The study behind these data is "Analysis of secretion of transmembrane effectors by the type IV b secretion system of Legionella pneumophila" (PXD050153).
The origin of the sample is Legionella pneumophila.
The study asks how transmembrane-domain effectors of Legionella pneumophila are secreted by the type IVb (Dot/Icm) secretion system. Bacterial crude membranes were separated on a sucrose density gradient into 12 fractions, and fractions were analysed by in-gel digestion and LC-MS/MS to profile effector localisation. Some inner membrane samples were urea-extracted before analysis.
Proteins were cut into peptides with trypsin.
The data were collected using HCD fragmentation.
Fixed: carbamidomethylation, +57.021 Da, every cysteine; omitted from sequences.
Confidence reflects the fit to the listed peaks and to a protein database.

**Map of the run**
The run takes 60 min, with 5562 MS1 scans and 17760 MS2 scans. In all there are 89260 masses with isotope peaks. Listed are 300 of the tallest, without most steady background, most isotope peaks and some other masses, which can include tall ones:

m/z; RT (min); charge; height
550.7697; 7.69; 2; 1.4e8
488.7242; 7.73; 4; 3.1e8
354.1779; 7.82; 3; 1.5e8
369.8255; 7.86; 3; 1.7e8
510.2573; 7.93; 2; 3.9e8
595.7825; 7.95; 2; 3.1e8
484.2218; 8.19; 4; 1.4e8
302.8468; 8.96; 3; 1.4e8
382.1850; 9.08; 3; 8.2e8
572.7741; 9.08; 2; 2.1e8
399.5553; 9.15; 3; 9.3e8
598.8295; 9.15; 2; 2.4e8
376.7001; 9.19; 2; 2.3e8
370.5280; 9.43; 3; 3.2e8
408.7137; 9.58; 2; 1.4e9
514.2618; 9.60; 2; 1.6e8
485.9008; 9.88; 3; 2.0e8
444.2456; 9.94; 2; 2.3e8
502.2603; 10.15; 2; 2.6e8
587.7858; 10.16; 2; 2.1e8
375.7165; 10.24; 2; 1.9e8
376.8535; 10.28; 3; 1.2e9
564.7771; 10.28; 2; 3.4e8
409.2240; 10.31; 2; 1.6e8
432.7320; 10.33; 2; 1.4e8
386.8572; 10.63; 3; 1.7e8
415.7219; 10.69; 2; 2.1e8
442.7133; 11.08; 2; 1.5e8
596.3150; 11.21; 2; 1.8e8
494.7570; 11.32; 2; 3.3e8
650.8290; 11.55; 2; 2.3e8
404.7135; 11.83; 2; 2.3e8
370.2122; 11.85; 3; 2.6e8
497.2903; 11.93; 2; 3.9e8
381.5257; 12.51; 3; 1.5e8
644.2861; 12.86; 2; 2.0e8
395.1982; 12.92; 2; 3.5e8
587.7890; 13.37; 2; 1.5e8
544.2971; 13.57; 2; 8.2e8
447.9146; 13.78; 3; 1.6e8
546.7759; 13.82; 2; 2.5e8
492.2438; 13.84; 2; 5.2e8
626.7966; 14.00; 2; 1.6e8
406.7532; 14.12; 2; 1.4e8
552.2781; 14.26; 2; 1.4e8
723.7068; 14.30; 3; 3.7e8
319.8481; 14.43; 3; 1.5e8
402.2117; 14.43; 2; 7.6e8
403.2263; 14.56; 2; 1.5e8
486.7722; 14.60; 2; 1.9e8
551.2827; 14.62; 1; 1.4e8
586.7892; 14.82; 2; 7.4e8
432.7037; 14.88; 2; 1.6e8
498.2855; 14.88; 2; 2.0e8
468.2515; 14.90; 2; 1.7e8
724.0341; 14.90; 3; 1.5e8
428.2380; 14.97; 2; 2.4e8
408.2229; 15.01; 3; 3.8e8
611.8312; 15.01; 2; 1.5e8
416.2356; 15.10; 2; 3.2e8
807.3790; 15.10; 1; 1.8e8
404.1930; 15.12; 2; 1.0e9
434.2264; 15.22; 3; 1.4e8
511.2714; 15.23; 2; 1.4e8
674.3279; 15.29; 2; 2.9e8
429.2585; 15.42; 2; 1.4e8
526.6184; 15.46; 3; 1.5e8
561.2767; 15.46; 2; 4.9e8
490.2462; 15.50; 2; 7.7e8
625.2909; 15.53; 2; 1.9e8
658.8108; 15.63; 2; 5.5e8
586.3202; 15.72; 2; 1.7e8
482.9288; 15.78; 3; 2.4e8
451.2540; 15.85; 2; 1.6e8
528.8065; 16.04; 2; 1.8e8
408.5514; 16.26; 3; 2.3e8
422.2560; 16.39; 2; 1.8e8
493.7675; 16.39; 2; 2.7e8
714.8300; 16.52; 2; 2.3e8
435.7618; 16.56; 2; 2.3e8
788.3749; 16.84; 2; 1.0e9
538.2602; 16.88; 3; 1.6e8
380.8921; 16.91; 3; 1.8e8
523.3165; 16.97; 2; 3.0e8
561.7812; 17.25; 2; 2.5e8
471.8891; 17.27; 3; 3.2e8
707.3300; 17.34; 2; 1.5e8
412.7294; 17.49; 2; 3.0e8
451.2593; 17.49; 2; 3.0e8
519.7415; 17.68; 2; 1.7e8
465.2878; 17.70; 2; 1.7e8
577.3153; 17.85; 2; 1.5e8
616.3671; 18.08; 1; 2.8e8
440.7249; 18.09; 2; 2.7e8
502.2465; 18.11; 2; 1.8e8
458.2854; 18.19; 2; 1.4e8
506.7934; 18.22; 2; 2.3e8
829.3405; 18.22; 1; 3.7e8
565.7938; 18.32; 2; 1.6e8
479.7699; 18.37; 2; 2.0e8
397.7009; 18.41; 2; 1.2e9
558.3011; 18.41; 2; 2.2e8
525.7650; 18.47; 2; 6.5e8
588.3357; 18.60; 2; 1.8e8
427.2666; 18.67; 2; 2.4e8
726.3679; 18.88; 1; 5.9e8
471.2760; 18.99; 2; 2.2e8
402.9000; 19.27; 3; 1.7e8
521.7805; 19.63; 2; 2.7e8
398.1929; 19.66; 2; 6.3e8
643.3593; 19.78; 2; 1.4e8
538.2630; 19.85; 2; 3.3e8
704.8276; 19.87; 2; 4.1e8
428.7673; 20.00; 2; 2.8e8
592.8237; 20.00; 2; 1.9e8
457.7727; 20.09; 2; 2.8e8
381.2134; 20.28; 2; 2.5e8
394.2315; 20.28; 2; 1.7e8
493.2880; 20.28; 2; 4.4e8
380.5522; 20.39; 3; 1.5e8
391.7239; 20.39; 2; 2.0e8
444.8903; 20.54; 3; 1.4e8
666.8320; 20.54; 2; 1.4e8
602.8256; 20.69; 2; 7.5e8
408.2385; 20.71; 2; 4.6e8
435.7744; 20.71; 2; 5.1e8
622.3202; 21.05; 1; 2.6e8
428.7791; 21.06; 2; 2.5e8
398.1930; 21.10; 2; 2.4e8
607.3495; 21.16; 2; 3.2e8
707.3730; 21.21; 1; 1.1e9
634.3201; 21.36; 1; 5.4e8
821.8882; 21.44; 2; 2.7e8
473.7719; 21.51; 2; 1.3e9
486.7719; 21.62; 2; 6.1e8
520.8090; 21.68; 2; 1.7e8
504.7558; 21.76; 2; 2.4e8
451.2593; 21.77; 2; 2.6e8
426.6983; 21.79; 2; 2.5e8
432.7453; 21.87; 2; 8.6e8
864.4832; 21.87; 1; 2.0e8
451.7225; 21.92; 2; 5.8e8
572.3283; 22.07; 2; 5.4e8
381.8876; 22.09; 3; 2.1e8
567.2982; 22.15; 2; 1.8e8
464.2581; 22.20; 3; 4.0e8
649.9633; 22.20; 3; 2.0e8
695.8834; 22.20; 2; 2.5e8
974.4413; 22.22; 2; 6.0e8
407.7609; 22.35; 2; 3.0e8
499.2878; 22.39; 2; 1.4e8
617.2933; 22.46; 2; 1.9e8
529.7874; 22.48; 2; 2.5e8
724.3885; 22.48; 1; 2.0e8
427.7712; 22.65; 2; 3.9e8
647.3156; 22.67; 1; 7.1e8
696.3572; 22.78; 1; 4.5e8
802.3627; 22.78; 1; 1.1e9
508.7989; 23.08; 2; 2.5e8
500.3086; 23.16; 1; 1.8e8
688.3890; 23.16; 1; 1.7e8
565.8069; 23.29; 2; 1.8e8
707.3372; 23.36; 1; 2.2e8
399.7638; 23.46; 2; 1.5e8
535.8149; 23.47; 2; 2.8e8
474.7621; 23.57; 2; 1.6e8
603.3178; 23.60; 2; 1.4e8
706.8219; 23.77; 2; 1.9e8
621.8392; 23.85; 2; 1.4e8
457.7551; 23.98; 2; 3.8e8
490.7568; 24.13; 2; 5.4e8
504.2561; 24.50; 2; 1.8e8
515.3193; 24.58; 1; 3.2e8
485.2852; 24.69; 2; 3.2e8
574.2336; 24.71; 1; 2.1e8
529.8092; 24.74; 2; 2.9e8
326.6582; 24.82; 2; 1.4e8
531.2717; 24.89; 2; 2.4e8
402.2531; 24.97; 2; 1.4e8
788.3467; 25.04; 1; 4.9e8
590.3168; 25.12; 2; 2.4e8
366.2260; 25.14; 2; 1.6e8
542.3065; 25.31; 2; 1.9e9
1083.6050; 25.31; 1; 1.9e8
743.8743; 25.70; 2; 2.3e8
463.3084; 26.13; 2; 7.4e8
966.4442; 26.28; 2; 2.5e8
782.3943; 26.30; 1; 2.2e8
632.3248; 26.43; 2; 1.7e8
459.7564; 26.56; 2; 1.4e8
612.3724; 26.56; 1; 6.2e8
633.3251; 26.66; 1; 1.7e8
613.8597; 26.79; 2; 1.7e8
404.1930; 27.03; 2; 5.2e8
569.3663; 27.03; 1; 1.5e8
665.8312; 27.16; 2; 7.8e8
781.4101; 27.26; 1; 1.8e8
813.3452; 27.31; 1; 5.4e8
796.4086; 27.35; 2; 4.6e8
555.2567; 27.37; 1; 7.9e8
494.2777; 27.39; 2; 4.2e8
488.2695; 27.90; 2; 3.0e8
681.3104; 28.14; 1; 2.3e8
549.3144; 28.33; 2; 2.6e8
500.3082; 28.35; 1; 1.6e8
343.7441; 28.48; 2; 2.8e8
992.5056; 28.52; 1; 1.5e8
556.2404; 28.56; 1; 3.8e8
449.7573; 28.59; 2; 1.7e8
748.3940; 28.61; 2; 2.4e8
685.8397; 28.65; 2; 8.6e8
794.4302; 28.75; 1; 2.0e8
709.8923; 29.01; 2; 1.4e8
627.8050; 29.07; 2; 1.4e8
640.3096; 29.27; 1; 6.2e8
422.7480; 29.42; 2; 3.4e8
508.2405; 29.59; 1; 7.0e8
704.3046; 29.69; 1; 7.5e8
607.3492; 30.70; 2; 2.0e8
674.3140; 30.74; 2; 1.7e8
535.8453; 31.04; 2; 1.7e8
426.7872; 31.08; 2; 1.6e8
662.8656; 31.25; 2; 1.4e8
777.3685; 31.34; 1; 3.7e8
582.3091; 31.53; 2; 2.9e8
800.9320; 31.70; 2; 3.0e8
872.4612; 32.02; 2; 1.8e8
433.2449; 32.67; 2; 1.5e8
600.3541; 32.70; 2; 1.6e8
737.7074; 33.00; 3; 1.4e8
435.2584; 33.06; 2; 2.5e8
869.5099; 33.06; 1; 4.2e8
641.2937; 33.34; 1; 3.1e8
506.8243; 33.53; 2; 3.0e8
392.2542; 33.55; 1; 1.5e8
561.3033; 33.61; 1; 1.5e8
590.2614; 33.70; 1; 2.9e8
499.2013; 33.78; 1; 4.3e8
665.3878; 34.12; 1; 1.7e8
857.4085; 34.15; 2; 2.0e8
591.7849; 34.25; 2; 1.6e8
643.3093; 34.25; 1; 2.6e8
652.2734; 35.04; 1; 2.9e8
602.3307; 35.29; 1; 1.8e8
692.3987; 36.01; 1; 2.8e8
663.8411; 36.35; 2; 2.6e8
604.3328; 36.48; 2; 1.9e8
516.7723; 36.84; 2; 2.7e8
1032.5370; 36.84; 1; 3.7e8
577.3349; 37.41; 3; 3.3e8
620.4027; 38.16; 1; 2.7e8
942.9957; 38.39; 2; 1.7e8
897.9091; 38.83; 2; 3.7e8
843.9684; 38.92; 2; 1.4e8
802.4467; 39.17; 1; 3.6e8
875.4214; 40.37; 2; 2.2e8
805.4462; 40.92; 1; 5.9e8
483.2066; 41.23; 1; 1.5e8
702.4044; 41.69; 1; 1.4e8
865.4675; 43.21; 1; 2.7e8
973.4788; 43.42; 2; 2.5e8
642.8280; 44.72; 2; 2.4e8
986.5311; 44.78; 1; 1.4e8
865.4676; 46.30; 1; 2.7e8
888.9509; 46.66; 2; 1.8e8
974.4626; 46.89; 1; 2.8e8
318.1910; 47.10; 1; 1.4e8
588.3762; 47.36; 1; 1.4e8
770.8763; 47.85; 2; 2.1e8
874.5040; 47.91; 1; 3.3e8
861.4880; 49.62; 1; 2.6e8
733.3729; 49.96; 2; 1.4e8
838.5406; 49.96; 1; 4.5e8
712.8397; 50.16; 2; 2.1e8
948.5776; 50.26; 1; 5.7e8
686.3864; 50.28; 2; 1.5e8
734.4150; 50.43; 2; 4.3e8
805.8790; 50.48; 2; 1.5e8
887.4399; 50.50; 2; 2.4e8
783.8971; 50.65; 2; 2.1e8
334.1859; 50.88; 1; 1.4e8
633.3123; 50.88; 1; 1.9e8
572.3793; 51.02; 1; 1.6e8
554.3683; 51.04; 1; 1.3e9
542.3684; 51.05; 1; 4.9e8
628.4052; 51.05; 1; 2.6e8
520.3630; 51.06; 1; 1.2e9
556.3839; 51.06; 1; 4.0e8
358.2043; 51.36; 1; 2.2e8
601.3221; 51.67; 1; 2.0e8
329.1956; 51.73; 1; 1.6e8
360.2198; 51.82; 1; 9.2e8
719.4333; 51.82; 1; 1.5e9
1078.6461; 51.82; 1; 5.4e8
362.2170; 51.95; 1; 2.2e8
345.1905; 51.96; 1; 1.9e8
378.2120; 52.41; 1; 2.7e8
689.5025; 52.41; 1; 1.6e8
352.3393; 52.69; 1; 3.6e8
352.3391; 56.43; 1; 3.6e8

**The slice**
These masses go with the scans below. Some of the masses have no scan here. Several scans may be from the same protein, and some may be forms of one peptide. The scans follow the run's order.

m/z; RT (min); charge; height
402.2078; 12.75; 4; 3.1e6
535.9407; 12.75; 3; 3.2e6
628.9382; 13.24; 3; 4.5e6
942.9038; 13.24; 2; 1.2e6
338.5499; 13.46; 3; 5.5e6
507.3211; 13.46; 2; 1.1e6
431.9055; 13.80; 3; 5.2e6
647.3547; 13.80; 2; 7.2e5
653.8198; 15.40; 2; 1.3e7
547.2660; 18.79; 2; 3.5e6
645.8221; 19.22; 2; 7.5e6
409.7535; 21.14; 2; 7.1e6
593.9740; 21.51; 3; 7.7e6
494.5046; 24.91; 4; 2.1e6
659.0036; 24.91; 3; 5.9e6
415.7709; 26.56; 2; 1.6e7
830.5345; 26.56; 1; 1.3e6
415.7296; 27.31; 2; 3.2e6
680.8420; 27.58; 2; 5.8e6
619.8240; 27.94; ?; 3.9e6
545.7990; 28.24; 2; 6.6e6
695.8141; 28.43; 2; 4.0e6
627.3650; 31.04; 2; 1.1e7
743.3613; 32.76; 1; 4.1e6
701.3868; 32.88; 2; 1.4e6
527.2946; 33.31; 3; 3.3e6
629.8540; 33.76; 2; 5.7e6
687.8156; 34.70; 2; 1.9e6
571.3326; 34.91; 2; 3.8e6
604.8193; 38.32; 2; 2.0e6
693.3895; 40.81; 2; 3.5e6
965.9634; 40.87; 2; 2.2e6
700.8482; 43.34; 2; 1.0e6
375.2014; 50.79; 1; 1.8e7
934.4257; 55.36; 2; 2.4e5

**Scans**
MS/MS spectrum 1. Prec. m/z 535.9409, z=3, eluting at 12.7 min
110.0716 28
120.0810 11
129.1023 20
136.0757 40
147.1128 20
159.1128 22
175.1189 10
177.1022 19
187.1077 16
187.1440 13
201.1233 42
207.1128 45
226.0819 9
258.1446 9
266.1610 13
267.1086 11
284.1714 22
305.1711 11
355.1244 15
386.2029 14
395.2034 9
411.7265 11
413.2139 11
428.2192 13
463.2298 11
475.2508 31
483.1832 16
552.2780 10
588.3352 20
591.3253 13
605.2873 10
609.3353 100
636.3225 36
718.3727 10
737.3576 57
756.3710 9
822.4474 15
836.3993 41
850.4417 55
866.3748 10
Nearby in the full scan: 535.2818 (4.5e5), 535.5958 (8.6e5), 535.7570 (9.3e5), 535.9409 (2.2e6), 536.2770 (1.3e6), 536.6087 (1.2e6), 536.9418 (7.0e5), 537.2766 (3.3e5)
Ions assigned:
- y1, 147.1128
- y2, 284.1714
- y3, 413.2139
- y3 2+, 207.1128
- y5, 609.3353
- y5 2+, 305.1711
- y6, 756.3710
- b2, 187.1077
- b5, 552.2780
- b8, 737.3576
- b9, 850.4417
- y1-H2O, 129.1023
- y2-H2O, 266.1610
- y3-H2O, 395.2034
- y5-H2O, 591.3253
- a2, 159.1128
- a9, 822.4474
- int HE, 267.1086
- int PVEH, 463.2298
- imm H, 110.0716
Putative peptide: SVVHEAGGLM[Oxidation]PVEHK
Estimated probability: 0.99
Source protein: HlyC/CorC family transporter (corB, A0A378K7J7)

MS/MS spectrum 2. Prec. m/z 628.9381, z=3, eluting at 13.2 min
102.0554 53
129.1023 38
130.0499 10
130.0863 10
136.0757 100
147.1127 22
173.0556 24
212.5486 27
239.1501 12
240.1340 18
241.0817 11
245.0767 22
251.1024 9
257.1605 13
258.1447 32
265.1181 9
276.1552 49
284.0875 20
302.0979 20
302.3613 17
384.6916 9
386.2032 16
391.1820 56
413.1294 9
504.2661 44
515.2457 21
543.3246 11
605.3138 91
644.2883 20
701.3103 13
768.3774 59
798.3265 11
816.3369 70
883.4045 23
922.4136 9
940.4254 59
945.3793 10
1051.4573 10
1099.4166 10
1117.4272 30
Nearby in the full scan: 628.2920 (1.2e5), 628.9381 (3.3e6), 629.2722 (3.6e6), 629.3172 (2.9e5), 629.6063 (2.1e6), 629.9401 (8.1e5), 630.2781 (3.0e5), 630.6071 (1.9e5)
Ions assigned:
- y1, 147.1127
- y2, 276.1552
- y3, 391.1820
- y4, 504.2661
- y5, 605.3138
- y6, 768.3774
- y6 2+, 384.6916
- y7, 883.4045
- y8, 940.4254
- b2, 257.1605
- b3, 386.2032
- b4, 515.2457
- b5, 644.2883
- b6, 701.3103
- b7, 816.3369
- b8, 945.3793
- b10, 1117.4272
- y1-H2O, 129.1023
- y1-NH3, 130.0863
- y2-H2O, 258.1447
- y8-H2O, 922.4136
- y9-H2O, 1051.4573
- b2-H2O, 239.1501
- b2-NH3, 240.1340
- b7-H2O, 798.3265
- b10-H2O, 1099.4166
- int GD, 173.0556
- int DE, 245.0767
- int YT, 265.1181
- int EGD-H2O, 284.0875
- int EGD, 302.0979
- imm E, 102.0554
- imm Y, 136.0757
Putative peptide: KQEEEGDEGDYTIDEK
Estimated probability: 0.99
Source protein: Protein translocase subunit SecA (secA, Q5ZVH7)

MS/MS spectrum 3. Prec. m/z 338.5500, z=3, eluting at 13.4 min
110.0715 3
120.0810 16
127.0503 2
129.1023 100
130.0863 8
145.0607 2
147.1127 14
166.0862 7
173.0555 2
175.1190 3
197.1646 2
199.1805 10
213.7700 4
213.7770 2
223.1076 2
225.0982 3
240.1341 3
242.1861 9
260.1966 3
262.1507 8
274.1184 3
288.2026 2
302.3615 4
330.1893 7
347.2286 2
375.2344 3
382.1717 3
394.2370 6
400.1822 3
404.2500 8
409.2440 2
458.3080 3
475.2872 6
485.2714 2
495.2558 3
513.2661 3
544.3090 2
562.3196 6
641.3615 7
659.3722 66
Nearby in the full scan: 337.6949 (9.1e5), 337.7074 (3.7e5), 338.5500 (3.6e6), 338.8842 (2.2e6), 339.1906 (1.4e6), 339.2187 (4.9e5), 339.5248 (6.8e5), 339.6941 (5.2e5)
Ions assigned:
- y1, 147.1127
- y2, 260.1966
- y3, 347.2286
- y4, 404.2500
- y5, 475.2872
- y6, 562.3196
- y7, 659.3722
- y7 2+, 330.1893
- y8 2+, 394.2370
- y1-H2O, 129.1023
- y1-NH3, 130.0863
- y2-H2O, 242.1861
- y6-H2O, 544.3090
- y7-H2O, 641.3615
- a2, 199.1805
- int GS-H2O, 127.0503
- int GS, 145.0607
- int PSAGS, 400.1822
- int PSAGSI, 513.2661
Putative peptide: LLKPSAGSIK
Estimated probability: 0.99
Source protein: ATP-binding cassette domain-containing protein (JBJ86_09740, A0AAN5T110)

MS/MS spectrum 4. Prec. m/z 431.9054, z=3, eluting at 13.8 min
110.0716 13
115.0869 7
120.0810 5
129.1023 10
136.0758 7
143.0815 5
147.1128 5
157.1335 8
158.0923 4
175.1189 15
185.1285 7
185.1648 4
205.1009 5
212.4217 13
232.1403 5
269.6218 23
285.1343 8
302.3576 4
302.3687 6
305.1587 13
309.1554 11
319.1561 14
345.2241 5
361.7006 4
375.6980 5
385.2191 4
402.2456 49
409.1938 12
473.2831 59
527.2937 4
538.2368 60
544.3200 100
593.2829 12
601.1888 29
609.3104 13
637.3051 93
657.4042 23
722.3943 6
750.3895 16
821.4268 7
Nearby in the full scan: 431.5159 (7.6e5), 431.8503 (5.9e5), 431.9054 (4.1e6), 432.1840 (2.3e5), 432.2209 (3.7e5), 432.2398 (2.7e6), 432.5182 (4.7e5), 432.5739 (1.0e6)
Ions assigned:
- y1, 175.1189
- y3, 345.2241
- y4, 402.2456
- y5, 473.2831
- y6, 544.3200
- y7, 657.4042
- b3, 409.1938
- b3 2+, 205.1009
- b4, 538.2368
- b4 2+, 269.6218
- b5, 637.3051
- b5 2+, 319.1561
- b6, 750.3895
- b6 2+, 375.6980
- b7, 821.4268
- y1-NH3, 158.0923
- y4-NH3, 385.2191
- y6-NH3, 527.2937
- a5, 609.3104
- a6, 722.3943
- int AA-CO, 115.0869
- int AA, 143.0815
- int IA-CO, 157.1335
- int IA, 185.1285
- imm H, 110.0716
Putative peptide: RHDEVIAAGGLR
Estimated probability: 0.99
Source protein: Protein translocase subunit SecA (secA, Q5ZVH7)

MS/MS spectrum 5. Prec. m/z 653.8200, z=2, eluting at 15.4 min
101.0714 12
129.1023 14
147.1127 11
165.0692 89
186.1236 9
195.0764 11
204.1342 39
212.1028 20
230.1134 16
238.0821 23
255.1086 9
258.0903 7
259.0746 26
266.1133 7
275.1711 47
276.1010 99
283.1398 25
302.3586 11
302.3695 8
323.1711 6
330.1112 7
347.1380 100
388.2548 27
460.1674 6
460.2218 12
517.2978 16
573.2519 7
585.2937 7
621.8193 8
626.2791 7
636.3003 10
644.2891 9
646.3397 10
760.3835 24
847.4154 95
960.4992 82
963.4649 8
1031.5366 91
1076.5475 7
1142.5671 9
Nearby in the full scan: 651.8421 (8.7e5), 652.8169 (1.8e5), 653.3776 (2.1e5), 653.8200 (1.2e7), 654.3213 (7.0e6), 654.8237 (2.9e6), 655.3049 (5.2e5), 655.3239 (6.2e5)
Ions assigned:
- y1, 147.1127
- y2, 204.1342
- y3, 275.1711
- y4, 388.2548
- y5, 517.2978
- y6, 646.3397
- y7, 760.3835
- y8, 847.4154
- y9, 960.4992
- y10, 1031.5366
- b2, 276.1010
- b3, 347.1380
- b4, 460.2218
- y1-H2O, 129.1023
- y2-H2O, 186.1236
- y11-NH3, 1142.5671
- b2-CH4SO, 212.1028
- b2-H2O, 258.0903
- b2-NH3, 259.0746
- b3-CH4SO, 283.1398
- b3-NH3, 330.1112
- precursor-CH4SO 2+, 621.8193
- int SNEE, 460.1674
- imm Q, 101.0714
Putative peptide: M[Oxidation]QALSNEELAGK
Estimated probability: 0.99
Source protein: Protein translocase subunit SecA (secA, Q5ZVH7)

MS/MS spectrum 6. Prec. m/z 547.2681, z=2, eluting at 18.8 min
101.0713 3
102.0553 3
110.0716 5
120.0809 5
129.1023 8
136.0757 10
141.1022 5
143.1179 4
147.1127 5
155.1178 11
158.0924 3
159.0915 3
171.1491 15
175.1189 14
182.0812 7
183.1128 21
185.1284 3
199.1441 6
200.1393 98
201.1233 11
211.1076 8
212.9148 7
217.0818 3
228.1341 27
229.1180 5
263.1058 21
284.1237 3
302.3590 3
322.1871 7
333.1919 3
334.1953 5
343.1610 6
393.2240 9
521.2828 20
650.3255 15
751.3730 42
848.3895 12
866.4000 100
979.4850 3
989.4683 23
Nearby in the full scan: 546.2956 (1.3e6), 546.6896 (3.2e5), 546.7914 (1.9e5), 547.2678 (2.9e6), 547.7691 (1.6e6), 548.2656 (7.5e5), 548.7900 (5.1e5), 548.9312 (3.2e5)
Ions assigned:
- y1, 175.1189
- y2, 322.1871
- y3, 393.2240
- y4, 521.2828
- y5, 650.3255
- y6, 751.3730
- y7, 866.4000
- y8, 979.4850
- b2, 228.1341
- b3, 343.1610
- y1-NH3, 158.0924
- y7-H2O, 848.3895
- b2-NH3, 211.1076
- a2, 200.1393
- int LD-CO, 201.1233
- int DT, 217.0818
- int LD, 229.1180
- imm Q, 101.0713
- imm E, 102.0553
- imm F, 120.0809
Putative peptide: NLDTEQAFR
Estimated probability: 0.99
Source protein: ATP-binding cassette domain-containing protein (JBJ86_09740, A0AAN5T110)

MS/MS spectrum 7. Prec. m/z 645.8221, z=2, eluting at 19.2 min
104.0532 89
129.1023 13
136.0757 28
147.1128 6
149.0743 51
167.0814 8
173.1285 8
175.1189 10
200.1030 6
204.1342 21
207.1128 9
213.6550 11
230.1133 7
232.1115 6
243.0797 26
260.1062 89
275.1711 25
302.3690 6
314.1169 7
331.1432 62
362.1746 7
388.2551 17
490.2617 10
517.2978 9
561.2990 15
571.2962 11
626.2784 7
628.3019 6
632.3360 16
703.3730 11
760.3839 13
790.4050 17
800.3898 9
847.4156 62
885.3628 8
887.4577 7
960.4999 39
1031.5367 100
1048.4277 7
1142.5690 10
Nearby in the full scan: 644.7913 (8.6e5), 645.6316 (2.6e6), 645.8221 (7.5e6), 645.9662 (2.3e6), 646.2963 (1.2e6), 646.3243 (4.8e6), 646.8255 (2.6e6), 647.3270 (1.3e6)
Relative to scan 5, the neutral mass is about 16.00 Da lighter. Recurring here: scan 5's y2, y3, y4, y5, y7, y8, y9 and y10. Moved by the same mass: that scan's b2 to 260.1062, b3 to 331.1432.
Ions assigned:
- y1, 147.1128
- y2, 204.1342
- y3, 275.1711
- y4, 388.2551
- y5, 517.2978
- y7, 760.3839
- y8, 847.4156
- y9, 960.4999
- y10, 1031.5367
- b2, 260.1062
- b3, 331.1432
- y1-H2O, 129.1023
- y11-NH3, 1142.5690
- y11-H2O 2+, 571.2962
- b2-NH3, 243.0797
- b3-NH3, 314.1169
- a2, 232.1115
- int QA, 200.1030
- imm M, 104.0532
Putative peptide: MQALSNEELAGK
Estimated probability: 0.99
Source protein: Protein translocase subunit SecA (secA, Q5ZVH7)

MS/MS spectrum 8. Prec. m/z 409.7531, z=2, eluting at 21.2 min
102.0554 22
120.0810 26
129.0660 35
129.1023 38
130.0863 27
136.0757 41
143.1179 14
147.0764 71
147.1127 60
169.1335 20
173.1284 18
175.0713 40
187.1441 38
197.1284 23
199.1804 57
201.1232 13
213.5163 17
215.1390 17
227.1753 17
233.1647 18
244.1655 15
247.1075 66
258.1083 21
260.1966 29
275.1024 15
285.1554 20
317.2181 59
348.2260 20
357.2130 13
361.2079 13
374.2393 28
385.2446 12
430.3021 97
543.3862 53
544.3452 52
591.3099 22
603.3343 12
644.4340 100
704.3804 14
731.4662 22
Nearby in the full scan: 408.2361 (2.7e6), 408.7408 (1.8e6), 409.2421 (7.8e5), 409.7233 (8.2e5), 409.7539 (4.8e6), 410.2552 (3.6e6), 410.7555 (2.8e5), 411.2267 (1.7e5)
Ions assigned:
- y1, 147.1127
- y2, 260.1966
- y3, 317.2181
- y4, 430.3021
- y5, 543.3862
- y6, 644.4340
- y7, 731.4662
- b2, 175.0713
- y1-H2O, 129.1023
- y1-NH3, 130.0863
- b3-H2O, 258.1083
- a2, 147.0764
- int TI-CO, 187.1441
- int TI-H2O, 197.1284
- int II-CO, 199.1804
- int TI, 215.1390
- int II, 227.1753
- int TIIG, 385.2446
Putative peptide: SSTIIGLK
Estimated probability: 0.99
Source protein: Cation:proton antiporter (I8Y58_001687, A0AAN5KU91)

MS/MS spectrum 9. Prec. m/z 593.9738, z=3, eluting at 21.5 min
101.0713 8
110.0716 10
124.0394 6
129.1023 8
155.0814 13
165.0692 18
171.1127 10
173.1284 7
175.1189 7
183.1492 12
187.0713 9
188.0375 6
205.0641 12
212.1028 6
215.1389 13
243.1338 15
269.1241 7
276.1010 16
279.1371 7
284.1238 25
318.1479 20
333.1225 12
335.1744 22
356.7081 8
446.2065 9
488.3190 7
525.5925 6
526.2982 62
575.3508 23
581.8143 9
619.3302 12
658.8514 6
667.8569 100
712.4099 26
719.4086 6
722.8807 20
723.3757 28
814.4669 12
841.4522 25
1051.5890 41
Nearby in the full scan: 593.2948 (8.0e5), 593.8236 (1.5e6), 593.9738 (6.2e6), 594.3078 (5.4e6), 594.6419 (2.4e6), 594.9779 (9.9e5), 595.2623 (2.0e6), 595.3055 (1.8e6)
Ions assigned:
- y1, 175.1189
- y4, 488.3190
- y5, 575.3508
- y6, 712.4099
- y6 2+, 356.7081
- y7, 841.4522
- y9, 1051.5890
- y9 2+, 526.2982
- y11 2+, 619.3302
- y12 2+, 667.8569
- b2, 171.1127
- b3, 318.1479
- b4, 446.2065
- y10-H2O 2+, 581.8143
- y12-H2O 2+, 658.8514
- y13-H2O 2+, 722.8807
- y13-NH3 2+, 723.3757
- int PG, 155.0814
- int GE, 187.0713
- int GM[Oxidation], 205.0641
- int IE-CO, 215.1389
- int IE, 243.1338
- int M[Oxidation]Q, 276.1010
- int PGE, 284.1238
- int GM[Oxidation]Q, 333.1225
- imm Q, 101.0713
- imm H, 110.0716
Putative peptide: LGM[Oxidation]QPGEPIEHSLVTR
Estimated probability: 0.99
Source protein: Protein translocase subunit SecA (secA, Q5ZVH7)

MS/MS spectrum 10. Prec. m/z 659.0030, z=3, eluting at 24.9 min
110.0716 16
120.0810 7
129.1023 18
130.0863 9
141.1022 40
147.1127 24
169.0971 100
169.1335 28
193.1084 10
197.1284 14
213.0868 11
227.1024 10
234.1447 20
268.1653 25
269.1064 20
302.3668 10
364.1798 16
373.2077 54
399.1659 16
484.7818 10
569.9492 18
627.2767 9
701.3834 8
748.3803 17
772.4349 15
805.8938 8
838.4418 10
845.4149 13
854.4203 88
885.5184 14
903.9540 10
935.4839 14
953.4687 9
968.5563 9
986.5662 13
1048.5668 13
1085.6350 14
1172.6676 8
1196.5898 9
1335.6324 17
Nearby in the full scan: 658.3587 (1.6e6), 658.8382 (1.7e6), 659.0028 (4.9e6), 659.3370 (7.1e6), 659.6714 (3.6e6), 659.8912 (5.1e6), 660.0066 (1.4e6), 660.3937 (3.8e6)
Ions assigned:
- y1, 147.1127
- y3, 373.2077
- y6, 701.3834
- y7, 838.4418
- y8, 953.4687
- y10, 1196.5898
- y12 2+, 748.3803
- y13 2+, 805.8938
- y14 2+, 854.4203
- y14 3+, 569.9492
- y15 2+, 903.9540
- b2, 169.0971
- b3, 268.1653
- y1-H2O, 129.1023
- y1-NH3, 130.0863
- y14-H2O 2+, 845.4149
- a2, 141.1022
- int PV-CO, 169.1335
- int PV, 197.1284
- int PD, 213.0868
- int PE, 227.1024
- int PDW, 399.1659
- int PDWID, 627.2767
- imm H, 110.0716
Putative peptide: APVPDWIDKDHSIQPEK
Estimated probability: 0.99
Source protein: Protein translocase subunit SecA (secA, Q5ZVH7)

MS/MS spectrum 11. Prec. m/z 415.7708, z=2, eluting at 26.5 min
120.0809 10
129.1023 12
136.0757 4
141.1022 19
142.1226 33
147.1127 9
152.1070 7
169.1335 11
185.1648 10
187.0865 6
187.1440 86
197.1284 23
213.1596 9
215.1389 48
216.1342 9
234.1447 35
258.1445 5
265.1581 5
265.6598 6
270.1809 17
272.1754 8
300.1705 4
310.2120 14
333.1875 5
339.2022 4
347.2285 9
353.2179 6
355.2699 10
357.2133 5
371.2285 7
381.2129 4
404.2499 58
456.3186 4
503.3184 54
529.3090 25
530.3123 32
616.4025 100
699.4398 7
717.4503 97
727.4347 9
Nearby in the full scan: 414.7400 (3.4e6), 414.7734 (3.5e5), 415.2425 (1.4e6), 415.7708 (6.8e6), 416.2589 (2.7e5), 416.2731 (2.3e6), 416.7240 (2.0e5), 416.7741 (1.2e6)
Ions assigned:
- y1, 147.1127
- y2, 234.1447
- y3, 347.2285
- y4, 404.2499
- y5, 503.3184
- y6, 616.4025
- y7, 717.4503
- b2, 215.1389
- y1-H2O, 129.1023
- y2-H2O, 216.1342
- y7-H2O, 699.4398
- b2-H2O, 197.1284
- b3-H2O, 310.2120
- a2, 187.1440
- int LV-CO, 185.1648
- int LV, 213.1596
- int GLS, 258.1445
- int LVG, 270.1809
- int VGLS, 357.2133
- int TLVG, 371.2285
Putative peptide: ITLVGLSK
Estimated probability: 0.99
Source protein: ATP-binding cassette domain-containing protein (JBJ86_09740, A0AAN5T110)

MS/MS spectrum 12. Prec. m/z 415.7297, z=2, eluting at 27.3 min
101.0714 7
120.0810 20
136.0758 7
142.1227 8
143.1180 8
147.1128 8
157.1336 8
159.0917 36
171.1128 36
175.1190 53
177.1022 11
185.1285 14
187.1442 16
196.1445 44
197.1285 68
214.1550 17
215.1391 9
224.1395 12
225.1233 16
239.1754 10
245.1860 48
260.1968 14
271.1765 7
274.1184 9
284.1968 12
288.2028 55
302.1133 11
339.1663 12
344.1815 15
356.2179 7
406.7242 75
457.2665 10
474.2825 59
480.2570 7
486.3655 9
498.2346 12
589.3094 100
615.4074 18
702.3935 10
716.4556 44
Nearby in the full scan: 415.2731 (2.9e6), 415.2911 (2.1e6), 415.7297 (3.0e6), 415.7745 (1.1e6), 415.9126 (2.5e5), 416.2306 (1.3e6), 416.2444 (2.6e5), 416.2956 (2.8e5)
Ions assigned: nothing assigned
Putative peptide: unidentified

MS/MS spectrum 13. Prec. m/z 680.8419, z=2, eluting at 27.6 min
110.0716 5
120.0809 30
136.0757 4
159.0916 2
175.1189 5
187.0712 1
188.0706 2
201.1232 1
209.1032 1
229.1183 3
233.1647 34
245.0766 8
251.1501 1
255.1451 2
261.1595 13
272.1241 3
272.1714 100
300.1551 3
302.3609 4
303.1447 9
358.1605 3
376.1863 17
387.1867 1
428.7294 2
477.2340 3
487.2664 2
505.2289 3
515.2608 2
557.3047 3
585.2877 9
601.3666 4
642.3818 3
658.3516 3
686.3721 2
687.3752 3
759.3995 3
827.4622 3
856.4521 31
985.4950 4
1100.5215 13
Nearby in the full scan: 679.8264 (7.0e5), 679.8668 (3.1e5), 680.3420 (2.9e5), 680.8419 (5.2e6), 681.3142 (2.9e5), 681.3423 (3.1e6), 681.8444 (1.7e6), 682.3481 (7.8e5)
Ions assigned:
- y1, 175.1189
- y2, 272.1714
- y5, 557.3047
- y6, 658.3516
- y7, 759.3995
- y8, 856.4521
- y8 2+, 428.7294
- y9, 985.4950
- y10, 1100.5215
- b2, 261.1595
- b3, 376.1863
- b4, 505.2289
- y2-NH3, 255.1451
- a2, 233.1647
- a4, 477.2340
- int LD-CO, 201.1232
- int LD, 229.1183
- int DE, 245.0766
- int PTT, 300.1551
- int LDE, 358.1605
- int TGLD, 387.1867
- int PTTGLD, 585.2877
- imm F, 120.0809
Putative peptide: FLDEPTTGLDPR
Estimated probability: 0.99
Source protein: ATP-binding cassette domain-containing protein (JBJ86_09740, A0AAN5T110)

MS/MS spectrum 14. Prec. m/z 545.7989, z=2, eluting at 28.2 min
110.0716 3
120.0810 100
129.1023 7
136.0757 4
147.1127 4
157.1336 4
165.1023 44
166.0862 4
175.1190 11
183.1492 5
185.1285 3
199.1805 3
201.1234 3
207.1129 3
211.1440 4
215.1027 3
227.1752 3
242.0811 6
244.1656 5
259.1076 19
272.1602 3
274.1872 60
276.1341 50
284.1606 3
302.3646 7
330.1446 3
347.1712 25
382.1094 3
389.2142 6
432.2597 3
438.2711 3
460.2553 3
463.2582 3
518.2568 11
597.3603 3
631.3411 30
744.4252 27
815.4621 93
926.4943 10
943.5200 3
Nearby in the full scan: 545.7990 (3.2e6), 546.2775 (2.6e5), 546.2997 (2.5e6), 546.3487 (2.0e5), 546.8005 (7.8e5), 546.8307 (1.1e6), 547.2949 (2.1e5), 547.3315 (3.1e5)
Ions assigned:
- y1, 175.1190
- y2, 274.1872
- y3, 389.2142
- y4, 518.2568
- y5, 631.3411
- y6, 744.4252
- y7, 815.4621
- y8, 943.5200
- b2, 276.1341
- b3, 347.1712
- b4, 460.2553
- y8-NH3, 926.4943
- y8-H2O 2+, 463.2582
- b2-NH3, 259.1076
- b3-NH3, 330.1446
- a4, 432.2597
- int AI-CO, 157.1336
- int AI, 185.1285
- int II-CO, 199.1805
- int DV, 215.1027
- int II, 227.1752
- imm F, 120.0810
Putative peptide: FQAIIEDVR
Estimated probability: 0.99
Source protein: Protein translocase subunit SecA (secA, Q5ZVH7)

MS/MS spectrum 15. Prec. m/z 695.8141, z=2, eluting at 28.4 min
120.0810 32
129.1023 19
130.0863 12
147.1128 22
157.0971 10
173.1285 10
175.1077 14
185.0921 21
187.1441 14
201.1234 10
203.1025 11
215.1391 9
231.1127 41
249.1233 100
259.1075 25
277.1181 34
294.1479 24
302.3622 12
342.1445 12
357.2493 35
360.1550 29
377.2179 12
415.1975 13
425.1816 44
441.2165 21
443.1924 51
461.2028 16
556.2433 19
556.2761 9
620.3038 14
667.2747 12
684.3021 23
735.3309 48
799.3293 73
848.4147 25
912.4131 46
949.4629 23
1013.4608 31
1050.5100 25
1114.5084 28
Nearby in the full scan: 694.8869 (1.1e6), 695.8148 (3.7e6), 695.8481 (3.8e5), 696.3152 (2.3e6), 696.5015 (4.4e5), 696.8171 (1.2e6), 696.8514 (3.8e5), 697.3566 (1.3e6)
Ions assigned:
- y1, 147.1128
- y2, 294.1479
- y3, 441.2165
- y4, 556.2433
- y5, 684.3021
- y6, 799.3293
- y7, 912.4131
- y8, 1013.4608
- y9, 1114.5084
- b2, 277.1181
- y1-H2O, 129.1023
- y1-NH3, 130.0863
- y3-CH4SO, 377.2179
- y5-CH4SO, 620.3038
- y5-NH3, 667.2747
- y6-CH4SO, 735.3309
- y7-CH4SO, 848.4147
- y8-CH4SO, 949.4629
- y9-CH4SO, 1050.5100
- b2-H2O, 259.1075
- b3-H2O, 360.1550
- b4-H2O, 461.2028
- a2, 249.1233
- int TT-CO, 175.1077
- int TT-H2O, 185.0921
- int TL-CO, 187.1441
- int TT, 203.1025
- int TL, 215.1391
- imm F, 120.0810
Putative peptide: EFTTLDQDFM[Oxidation]K
Estimated probability: 0.99
Source protein: ATP-binding cassette domain-containing protein (JBJ86_09740, A0AAN5T110)

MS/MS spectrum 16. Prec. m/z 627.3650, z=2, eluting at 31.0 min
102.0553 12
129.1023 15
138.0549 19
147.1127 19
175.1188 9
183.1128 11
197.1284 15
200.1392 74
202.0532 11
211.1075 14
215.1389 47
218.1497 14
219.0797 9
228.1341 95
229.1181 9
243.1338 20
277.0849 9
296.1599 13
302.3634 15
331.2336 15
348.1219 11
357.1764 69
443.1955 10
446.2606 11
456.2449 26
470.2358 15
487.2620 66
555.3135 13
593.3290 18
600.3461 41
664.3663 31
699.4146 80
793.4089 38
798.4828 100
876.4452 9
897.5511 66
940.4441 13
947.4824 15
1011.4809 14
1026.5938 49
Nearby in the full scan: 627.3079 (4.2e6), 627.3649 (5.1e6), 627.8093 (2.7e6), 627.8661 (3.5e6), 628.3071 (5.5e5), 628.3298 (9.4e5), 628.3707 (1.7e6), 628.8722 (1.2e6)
Ions assigned:
- y1, 175.1188
- y4, 487.2620
- y5, 600.3461
- y6, 699.4146
- y7, 798.4828
- y8, 897.5511
- y9, 1026.5938
- b2, 228.1341
- b3, 357.1764
- b4, 456.2449
- b5, 555.3135
- y4-NH3, 470.2358
- b2-NH3, 211.1075
- a2, 200.1392
- int LE-CO, 215.1389
- int EV, 229.1181
- int LE, 243.1338
- imm E, 102.0553
Putative peptide: NLEVVVIPTNR
Estimated probability: 0.99
Source protein: Protein translocase subunit SecA (secA, Q5ZVH7)

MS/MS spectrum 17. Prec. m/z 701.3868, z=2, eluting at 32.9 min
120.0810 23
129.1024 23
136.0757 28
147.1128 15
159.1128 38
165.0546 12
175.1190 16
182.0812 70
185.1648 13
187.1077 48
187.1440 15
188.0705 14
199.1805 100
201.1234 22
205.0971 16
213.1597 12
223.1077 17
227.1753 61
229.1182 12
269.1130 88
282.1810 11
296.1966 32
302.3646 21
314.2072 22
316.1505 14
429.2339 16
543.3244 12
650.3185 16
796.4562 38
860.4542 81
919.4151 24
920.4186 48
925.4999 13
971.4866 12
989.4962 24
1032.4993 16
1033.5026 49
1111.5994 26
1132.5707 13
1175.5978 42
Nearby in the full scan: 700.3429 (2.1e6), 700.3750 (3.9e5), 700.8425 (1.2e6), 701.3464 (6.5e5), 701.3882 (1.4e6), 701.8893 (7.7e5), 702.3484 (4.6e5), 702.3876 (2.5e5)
Ions assigned:
- y1, 147.1128
- y5, 650.3185
- y7, 860.4542
- y8, 989.4962
- y10, 1175.5978
- b2, 227.1753
- b3, 314.2072
- y1-H2O, 129.1024
- y7-CH4SO, 796.4562
- y8-CH4SO, 925.4999
- y8-H2O, 971.4866
- y10-CH4SO, 1111.5994
- b3-H2O, 296.1966
- a2, 199.1805
- int SVE, 316.1505
- int LSVE, 429.2339
Putative peptide: ILSVEPINELM[Oxidation]K
Estimated probability: 0.99
Source protein: ATP-binding cassette domain-containing protein (JBJ86_09740, A0AAN5T110)

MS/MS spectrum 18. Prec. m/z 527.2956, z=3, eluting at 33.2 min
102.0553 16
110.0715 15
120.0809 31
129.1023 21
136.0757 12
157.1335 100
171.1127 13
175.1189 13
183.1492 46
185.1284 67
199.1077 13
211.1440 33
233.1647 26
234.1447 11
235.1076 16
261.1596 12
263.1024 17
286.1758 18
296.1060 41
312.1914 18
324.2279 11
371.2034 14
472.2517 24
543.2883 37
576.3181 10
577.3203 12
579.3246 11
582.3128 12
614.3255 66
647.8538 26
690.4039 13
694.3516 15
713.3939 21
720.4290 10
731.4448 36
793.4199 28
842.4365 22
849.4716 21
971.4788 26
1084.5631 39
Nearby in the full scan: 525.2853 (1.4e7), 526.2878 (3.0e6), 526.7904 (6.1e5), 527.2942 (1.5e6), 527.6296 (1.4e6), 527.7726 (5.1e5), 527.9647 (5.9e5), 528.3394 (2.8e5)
Ions assigned:
- y2, 234.1447
- y3, 371.2034
- y4, 472.2517
- y5, 543.2883
- y6, 614.3255
- y7, 713.3939
- y8, 842.4365
- y9, 971.4788
- y10, 1084.5631
- y12 2+, 647.8538
- b2, 185.1284
- b3, 286.1758
- y1-H2O, 129.1023
- b7-H2O, 720.4290
- b8-H2O, 849.4716
- a2, 157.1335
- int VA, 171.1127
- int PI-CO, 183.1492
- int TP, 199.1077
- int PI, 211.1440
- int LTP, 312.1914
- int PIL, 324.2279
- int PILEE, 582.3128
- imm E, 102.0553
- imm H, 110.0715
Putative peptide: ALTPILEEVAATHSK
Estimated probability: 0.99
Source protein: Thioredoxin (trxA, A0A0C9PUY8)

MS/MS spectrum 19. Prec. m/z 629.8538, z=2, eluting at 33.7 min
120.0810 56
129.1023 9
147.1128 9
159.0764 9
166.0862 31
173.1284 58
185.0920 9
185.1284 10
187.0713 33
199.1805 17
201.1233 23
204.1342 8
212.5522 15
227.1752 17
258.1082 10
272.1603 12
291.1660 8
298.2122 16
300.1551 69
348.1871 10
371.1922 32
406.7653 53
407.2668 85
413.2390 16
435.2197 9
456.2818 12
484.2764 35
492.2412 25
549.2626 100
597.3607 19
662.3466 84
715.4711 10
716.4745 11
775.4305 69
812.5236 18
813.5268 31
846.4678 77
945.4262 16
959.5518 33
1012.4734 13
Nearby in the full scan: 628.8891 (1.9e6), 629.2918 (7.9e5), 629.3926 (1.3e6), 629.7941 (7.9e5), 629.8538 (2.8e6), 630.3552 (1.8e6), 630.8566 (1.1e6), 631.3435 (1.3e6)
Ions assigned:
- y1, 147.1128
- y2, 204.1342
- y3, 291.1660
- y4, 348.1871
- y5, 435.2197
- y6, 492.2412
- y7, 549.2626
- y8, 662.3466
- y9, 775.4305
- y10, 846.4678
- y11, 959.5518
- b2, 187.0713
- b3, 300.1551
- b4, 413.2390
- b5, 484.2764
- b6, 597.3607
- y1-H2O, 129.1023
- a2, 159.0764
- a3, 272.1603
- a5, 456.2818
- int LA, 185.1284
- int IL-CO, 199.1805
- int IL, 227.1752
- int ILA, 298.2122
Putative peptide: GEILAIIGGSGSGK
Estimated probability: 0.99
Source protein: ATP-binding cassette domain-containing protein (JBJ86_09740, A0AAN5T110)

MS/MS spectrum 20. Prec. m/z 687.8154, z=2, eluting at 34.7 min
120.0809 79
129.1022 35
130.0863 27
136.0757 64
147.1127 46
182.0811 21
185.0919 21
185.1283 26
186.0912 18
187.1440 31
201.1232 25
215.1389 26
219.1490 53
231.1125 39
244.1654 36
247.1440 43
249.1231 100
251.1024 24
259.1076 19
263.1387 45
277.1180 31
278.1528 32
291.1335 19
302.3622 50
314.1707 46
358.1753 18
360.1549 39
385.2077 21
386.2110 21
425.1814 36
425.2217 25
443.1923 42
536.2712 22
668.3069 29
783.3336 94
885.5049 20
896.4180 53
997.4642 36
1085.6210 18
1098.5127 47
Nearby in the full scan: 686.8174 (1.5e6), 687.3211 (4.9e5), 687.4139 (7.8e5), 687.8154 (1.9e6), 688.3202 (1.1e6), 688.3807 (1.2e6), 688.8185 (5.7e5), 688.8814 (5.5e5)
Compared with scan 15, the neutral mass is about 16.00 Da lighter. Shared peaks include scan 15's b2 and y1. Moved by the same mass: scan 15's y2 to 278.1528, y3 to 425.2217, y5 to 668.3069, y6 to 783.3336, y7 to 896.4180.
Ions assigned:
- y1, 147.1127
- y2, 278.1528
- y3, 425.2217
- y5, 668.3069
- y6, 783.3336
- y7, 896.4180
- y8, 997.4642
- y9, 1098.5127
- b2, 277.1180
- y1-H2O, 129.1022
- y1-NH3, 130.0863
- b2-H2O, 259.1076
- b3-H2O, 360.1549
- a2, 249.1231
- int TL-CO, 187.1440
- int TL, 215.1389
- imm F, 120.0809
Putative peptide: EFTTLDQDFMK
Estimated probability: 0.99
Source protein: ATP-binding cassette domain-containing protein (JBJ86_09740, A0AAN5T110)

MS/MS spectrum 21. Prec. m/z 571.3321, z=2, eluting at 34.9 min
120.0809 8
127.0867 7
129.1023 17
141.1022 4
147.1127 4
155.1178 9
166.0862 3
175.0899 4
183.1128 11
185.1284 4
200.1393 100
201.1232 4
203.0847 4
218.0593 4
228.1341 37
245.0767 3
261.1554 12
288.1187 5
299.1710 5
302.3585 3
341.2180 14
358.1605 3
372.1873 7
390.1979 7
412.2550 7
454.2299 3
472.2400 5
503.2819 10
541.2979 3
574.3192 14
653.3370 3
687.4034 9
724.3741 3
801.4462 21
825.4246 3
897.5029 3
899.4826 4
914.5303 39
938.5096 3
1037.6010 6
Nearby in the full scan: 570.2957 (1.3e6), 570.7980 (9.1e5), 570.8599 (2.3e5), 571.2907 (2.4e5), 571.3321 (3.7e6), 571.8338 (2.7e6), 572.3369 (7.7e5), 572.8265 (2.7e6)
Ions assigned:
- y1, 147.1127
- y2, 261.1554
- y3, 390.1979
- y4, 503.2819
- y5, 574.3192
- y6, 687.4034
- y7, 801.4462
- y8, 914.5303
- b2, 228.1341
- b3, 341.2180
- y1-H2O, 129.1023
- y3-H2O, 372.1873
- y8-NH3, 897.5029
- a2, 200.1393
- int LA, 185.1284
- int NLA, 299.1710
- int LNLA, 412.2550
Putative peptide: NILNLALENK
Estimated probability: 0.99
Source protein: HlyC/CorC family transporter (corB, A0A378K7J7)

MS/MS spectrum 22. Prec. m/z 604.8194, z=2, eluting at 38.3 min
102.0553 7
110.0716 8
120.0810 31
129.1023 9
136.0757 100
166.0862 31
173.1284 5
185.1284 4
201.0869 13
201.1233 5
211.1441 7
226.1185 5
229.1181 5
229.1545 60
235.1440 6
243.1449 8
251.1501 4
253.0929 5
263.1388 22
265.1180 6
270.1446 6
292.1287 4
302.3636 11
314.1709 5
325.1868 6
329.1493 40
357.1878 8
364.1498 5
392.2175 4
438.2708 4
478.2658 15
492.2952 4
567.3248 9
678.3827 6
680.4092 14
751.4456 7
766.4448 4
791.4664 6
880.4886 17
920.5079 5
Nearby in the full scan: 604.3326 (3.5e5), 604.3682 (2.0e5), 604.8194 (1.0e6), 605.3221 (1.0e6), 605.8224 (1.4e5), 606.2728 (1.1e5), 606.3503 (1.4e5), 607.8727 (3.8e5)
Ions assigned:
- y1, 166.0862
- y2, 329.1493
- b2, 243.1449
- b3, 357.1878
- b5, 567.3248
- b6, 680.4092
- b7, 751.4456
- b8, 880.4886
- b2-NH3, 226.1185
- int IA, 185.1284
- int AE, 201.0869
- int PL, 211.1441
- int IAE, 314.1709
- int NPL, 325.1868
- int AEY, 364.1498
- int NPLI, 438.2708
- imm E, 102.0553
- imm F, 120.0810
- imm Y, 136.0757
Putative peptide: NKNPLIAEYF
Estimated probability: 0.99
Source protein: ATP-binding cassette domain-containing protein (JBJ86_09740, A0AAN5T110)

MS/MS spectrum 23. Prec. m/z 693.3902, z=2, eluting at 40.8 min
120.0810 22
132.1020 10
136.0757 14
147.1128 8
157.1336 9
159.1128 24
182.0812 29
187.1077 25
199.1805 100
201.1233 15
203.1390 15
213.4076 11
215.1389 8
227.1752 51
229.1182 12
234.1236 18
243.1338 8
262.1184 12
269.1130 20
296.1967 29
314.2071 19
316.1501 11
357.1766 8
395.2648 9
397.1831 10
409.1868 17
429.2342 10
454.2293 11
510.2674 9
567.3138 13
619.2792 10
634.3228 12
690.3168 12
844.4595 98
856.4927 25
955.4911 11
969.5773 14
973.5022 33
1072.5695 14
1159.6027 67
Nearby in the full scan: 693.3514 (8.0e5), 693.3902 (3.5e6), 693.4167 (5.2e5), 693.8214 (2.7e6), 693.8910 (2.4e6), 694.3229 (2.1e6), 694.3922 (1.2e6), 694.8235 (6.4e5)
Compared with scan 17, the neutral mass is about 15.99 Da lighter. Recurring here: scan 17's b2, b3 and y1. Shifted by that mass: scan 17's y5 to 634.3228, y7 to 844.4595, y8 to 973.5022, y10 to 1159.6027.
Ions assigned:
- y1, 147.1128
- y5, 634.3228
- y7, 844.4595
- y8, 973.5022
- y9, 1072.5695
- y10, 1159.6027
- b2, 227.1752
- b3, 314.2071
- y8-H2O, 955.4911
- b3-H2O, 296.1967
- b4-H2O, 395.2648
- a2, 199.1805
- int SV-CO, 159.1128
- int SV, 187.1077
- int LS, 201.1233
- int EL-CO, 215.1389
- int VE, 229.1182
- int EL, 243.1338
- int SVE, 316.1501
- int INE, 357.1766
- int LSVE, 429.2342
- int EPIN, 454.2293
- int PINEL, 567.3138
Putative peptide: ILSVEPINELMK
Estimated probability: 0.99
Source protein: ATP-binding cassette domain-containing protein (JBJ86_09740, A0AAN5T110)

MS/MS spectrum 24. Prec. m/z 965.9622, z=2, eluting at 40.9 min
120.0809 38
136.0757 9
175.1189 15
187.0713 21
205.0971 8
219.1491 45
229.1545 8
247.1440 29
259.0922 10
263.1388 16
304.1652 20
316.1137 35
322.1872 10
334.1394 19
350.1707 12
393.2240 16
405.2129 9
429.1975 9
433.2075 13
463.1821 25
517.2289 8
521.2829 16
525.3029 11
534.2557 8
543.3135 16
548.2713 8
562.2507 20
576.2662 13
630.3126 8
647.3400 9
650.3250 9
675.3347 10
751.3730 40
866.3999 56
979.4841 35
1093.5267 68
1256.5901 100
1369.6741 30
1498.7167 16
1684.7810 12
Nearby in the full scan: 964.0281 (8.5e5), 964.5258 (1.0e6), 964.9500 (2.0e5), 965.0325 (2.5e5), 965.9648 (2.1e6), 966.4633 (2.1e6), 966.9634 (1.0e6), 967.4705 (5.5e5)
Against scan 6, this peptide measures about 837.39 Da heavier. The peaks in common include scan 6's y1, y2, y3, y4, y5, y6, y7 and y8.
Ions assigned:
- y1, 175.1189
- y2, 322.1872
- y3, 393.2240
- y4, 521.2829
- y5, 650.3250
- y6, 751.3730
- y7, 866.3999
- y8, 979.4841
- y9, 1093.5267
- y10, 1256.5901
- y11, 1369.6741
- y12, 1498.7167
- y14, 1684.7810
- b2, 247.1440
- b3, 304.1652
- b4, 433.2075
- b5, 562.2507
- b6, 675.3347
- a2, 219.1491
- a4, 405.2129
- a5, 534.2557
- a6, 647.3400
- int GE, 187.0713
- int FG, 205.0971
- int EE, 259.0922
- int GEE, 316.1137
- int FGE, 334.1394
- int GEEI, 429.1975
- int FGEE, 463.1821
- imm F, 120.0809
- imm Y, 136.0757
Putative peptide: VFGEEIYNLDTEQAFR
Estimated probability: 0.99
Source protein: ATP-binding cassette domain-containing protein (JBJ86_09740, A0AAN5T110)

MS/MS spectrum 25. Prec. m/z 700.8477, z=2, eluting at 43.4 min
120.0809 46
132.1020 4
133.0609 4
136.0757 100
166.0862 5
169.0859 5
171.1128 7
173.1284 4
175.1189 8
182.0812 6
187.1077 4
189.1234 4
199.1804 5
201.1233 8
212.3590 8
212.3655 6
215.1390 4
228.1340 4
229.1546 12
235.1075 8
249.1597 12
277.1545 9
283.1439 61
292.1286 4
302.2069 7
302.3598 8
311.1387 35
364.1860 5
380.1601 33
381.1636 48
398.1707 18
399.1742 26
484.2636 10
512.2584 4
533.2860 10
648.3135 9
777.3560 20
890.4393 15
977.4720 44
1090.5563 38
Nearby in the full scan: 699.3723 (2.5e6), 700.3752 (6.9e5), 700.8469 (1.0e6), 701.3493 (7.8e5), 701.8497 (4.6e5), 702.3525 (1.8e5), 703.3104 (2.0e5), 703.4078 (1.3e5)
Ions assigned:
- y1, 175.1189
- y4, 533.2860
- y5, 648.3135
- y6, 777.3560
- y7, 890.4393
- y8, 977.4720
- y9, 1090.5563
- b2, 311.1387
- a2, 283.1439
- int LS-CO, 173.1284
- int LS, 201.1233
- int NL, 228.1340
- int YL-CO, 249.1597
- int YL, 277.1545
- int YLS, 364.1860
- imm F, 120.0809
- imm Y, 136.0757
Putative peptide: FYLSLEDNLMR
Estimated probability: 0.99
Source protein: Protein translocase subunit SecA (secA, Q5ZVH7)

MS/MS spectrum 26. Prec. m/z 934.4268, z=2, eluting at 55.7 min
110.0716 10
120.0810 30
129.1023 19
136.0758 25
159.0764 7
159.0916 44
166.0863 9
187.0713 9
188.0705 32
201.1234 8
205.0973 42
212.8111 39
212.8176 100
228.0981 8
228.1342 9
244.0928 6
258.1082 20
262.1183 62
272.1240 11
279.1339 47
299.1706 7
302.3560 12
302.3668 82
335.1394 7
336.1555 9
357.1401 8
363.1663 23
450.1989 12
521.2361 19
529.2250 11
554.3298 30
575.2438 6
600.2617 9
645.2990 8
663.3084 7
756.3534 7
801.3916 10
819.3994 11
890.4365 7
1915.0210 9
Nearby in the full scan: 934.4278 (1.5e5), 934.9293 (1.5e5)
Ions assigned: nothing assigned
Putative peptide: none found

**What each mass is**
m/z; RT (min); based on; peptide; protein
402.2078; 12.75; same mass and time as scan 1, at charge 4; SVVHEAGGLM[Oxidation]PVEHK; corB
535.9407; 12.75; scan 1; SVVHEAGGLM[Oxidation]PVEHK; corB
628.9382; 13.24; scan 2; KQEEEGDEGDYTIDEK; secA
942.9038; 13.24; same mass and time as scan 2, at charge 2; KQEEEGDEGDYTIDEK; secA
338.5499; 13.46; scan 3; LLKPSAGSIK; ATP-binding cassette domain-containing protein (A0AAN5T110)
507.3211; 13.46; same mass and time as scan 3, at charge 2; LLKPSAGSIK; ATP-binding cassette domain-containing protein (A0AAN5T110)
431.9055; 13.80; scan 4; RHDEVIAAGGLR; secA
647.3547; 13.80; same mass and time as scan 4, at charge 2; RHDEVIAAGGLR; secA
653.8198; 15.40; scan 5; M[Oxidation]QALSNEELAGK; secA
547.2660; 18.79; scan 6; NLDTEQAFR; ATP-binding cassette domain-containing protein (A0AAN5T110)
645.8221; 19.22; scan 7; MQALSNEELAGK; secA
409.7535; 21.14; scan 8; SSTIIGLK; Cation:proton antiporter (A0AAN5KU91)
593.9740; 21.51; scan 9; LGM[Oxidation]QPGEPIEHSLVTR; secA
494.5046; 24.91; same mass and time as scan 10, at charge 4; APVPDWIDKDHSIQPEK; secA
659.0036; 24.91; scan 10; APVPDWIDKDHSIQPEK; secA
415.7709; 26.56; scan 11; ITLVGLSK; ATP-binding cassette domain-containing protein (A0AAN5T110)
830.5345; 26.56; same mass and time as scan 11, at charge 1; ITLVGLSK; ATP-binding cassette domain-containing protein (A0AAN5T110)
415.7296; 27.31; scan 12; unlabelled; -
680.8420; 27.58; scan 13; FLDEPTTGLDPR; ATP-binding cassette domain-containing protein (A0AAN5T110)
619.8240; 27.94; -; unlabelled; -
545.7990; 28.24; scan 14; FQAIIEDVR; secA
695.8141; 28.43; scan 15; EFTTLDQDFM[Oxidation]K; ATP-binding cassette domain-containing protein (A0AAN5T110)
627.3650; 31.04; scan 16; NLEVVVIPTNR; secA
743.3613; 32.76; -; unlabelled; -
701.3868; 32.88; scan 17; ILSVEPINELM[Oxidation]K; ATP-binding cassette domain-containing protein (A0AAN5T110)
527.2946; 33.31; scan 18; ALTPILEEVAATHSK; trxA
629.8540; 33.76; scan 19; GEILAIIGGSGSGK; ATP-binding cassette domain-containing protein (A0AAN5T110)
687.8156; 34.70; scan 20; EFTTLDQDFMK; ATP-binding cassette domain-containing protein (A0AAN5T110)
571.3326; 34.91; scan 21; NILNLALENK; corB
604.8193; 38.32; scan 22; NKNPLIAEYF; ATP-binding cassette domain-containing protein (A0AAN5T110)
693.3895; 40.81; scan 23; ILSVEPINELMK; ATP-binding cassette domain-containing protein (A0AAN5T110)
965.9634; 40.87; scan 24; VFGEEIYNLDTEQAFR; ATP-binding cassette domain-containing protein (A0AAN5T110)
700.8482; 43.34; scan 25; FYLSLEDNLMR; secA
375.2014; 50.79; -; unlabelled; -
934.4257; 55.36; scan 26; unlabelled; -

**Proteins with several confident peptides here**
- Scans 1 and 21: 2 peptides of HlyC/CorC family transporter (corB, A0A378K7J7). These scans cover residues 175-189 and 255-264 of its 421 residues.
- Scans 2, 4, 5, 7, 9, 10, 14, 16 and 25: 8 peptides of Protein translocase subunit SecA (secA, Q5ZVH7). These scans cover residues 35-46, 248-263, 401-411, 430-438, 540-551, 582-592, 606-621 and 714-730 of its 896 residues.
- Scans 3, 6, 11, 13, 15, 17, 19, 20, 22, 23 and 24: 9 peptides of ATP-binding cassette domain-containing protein (JBJ86_09740, A0AAN5T110). These scans cover residues 31-44, 54-79, 109-119, 126-133, 165-176 and 221-242 of its 245 residues.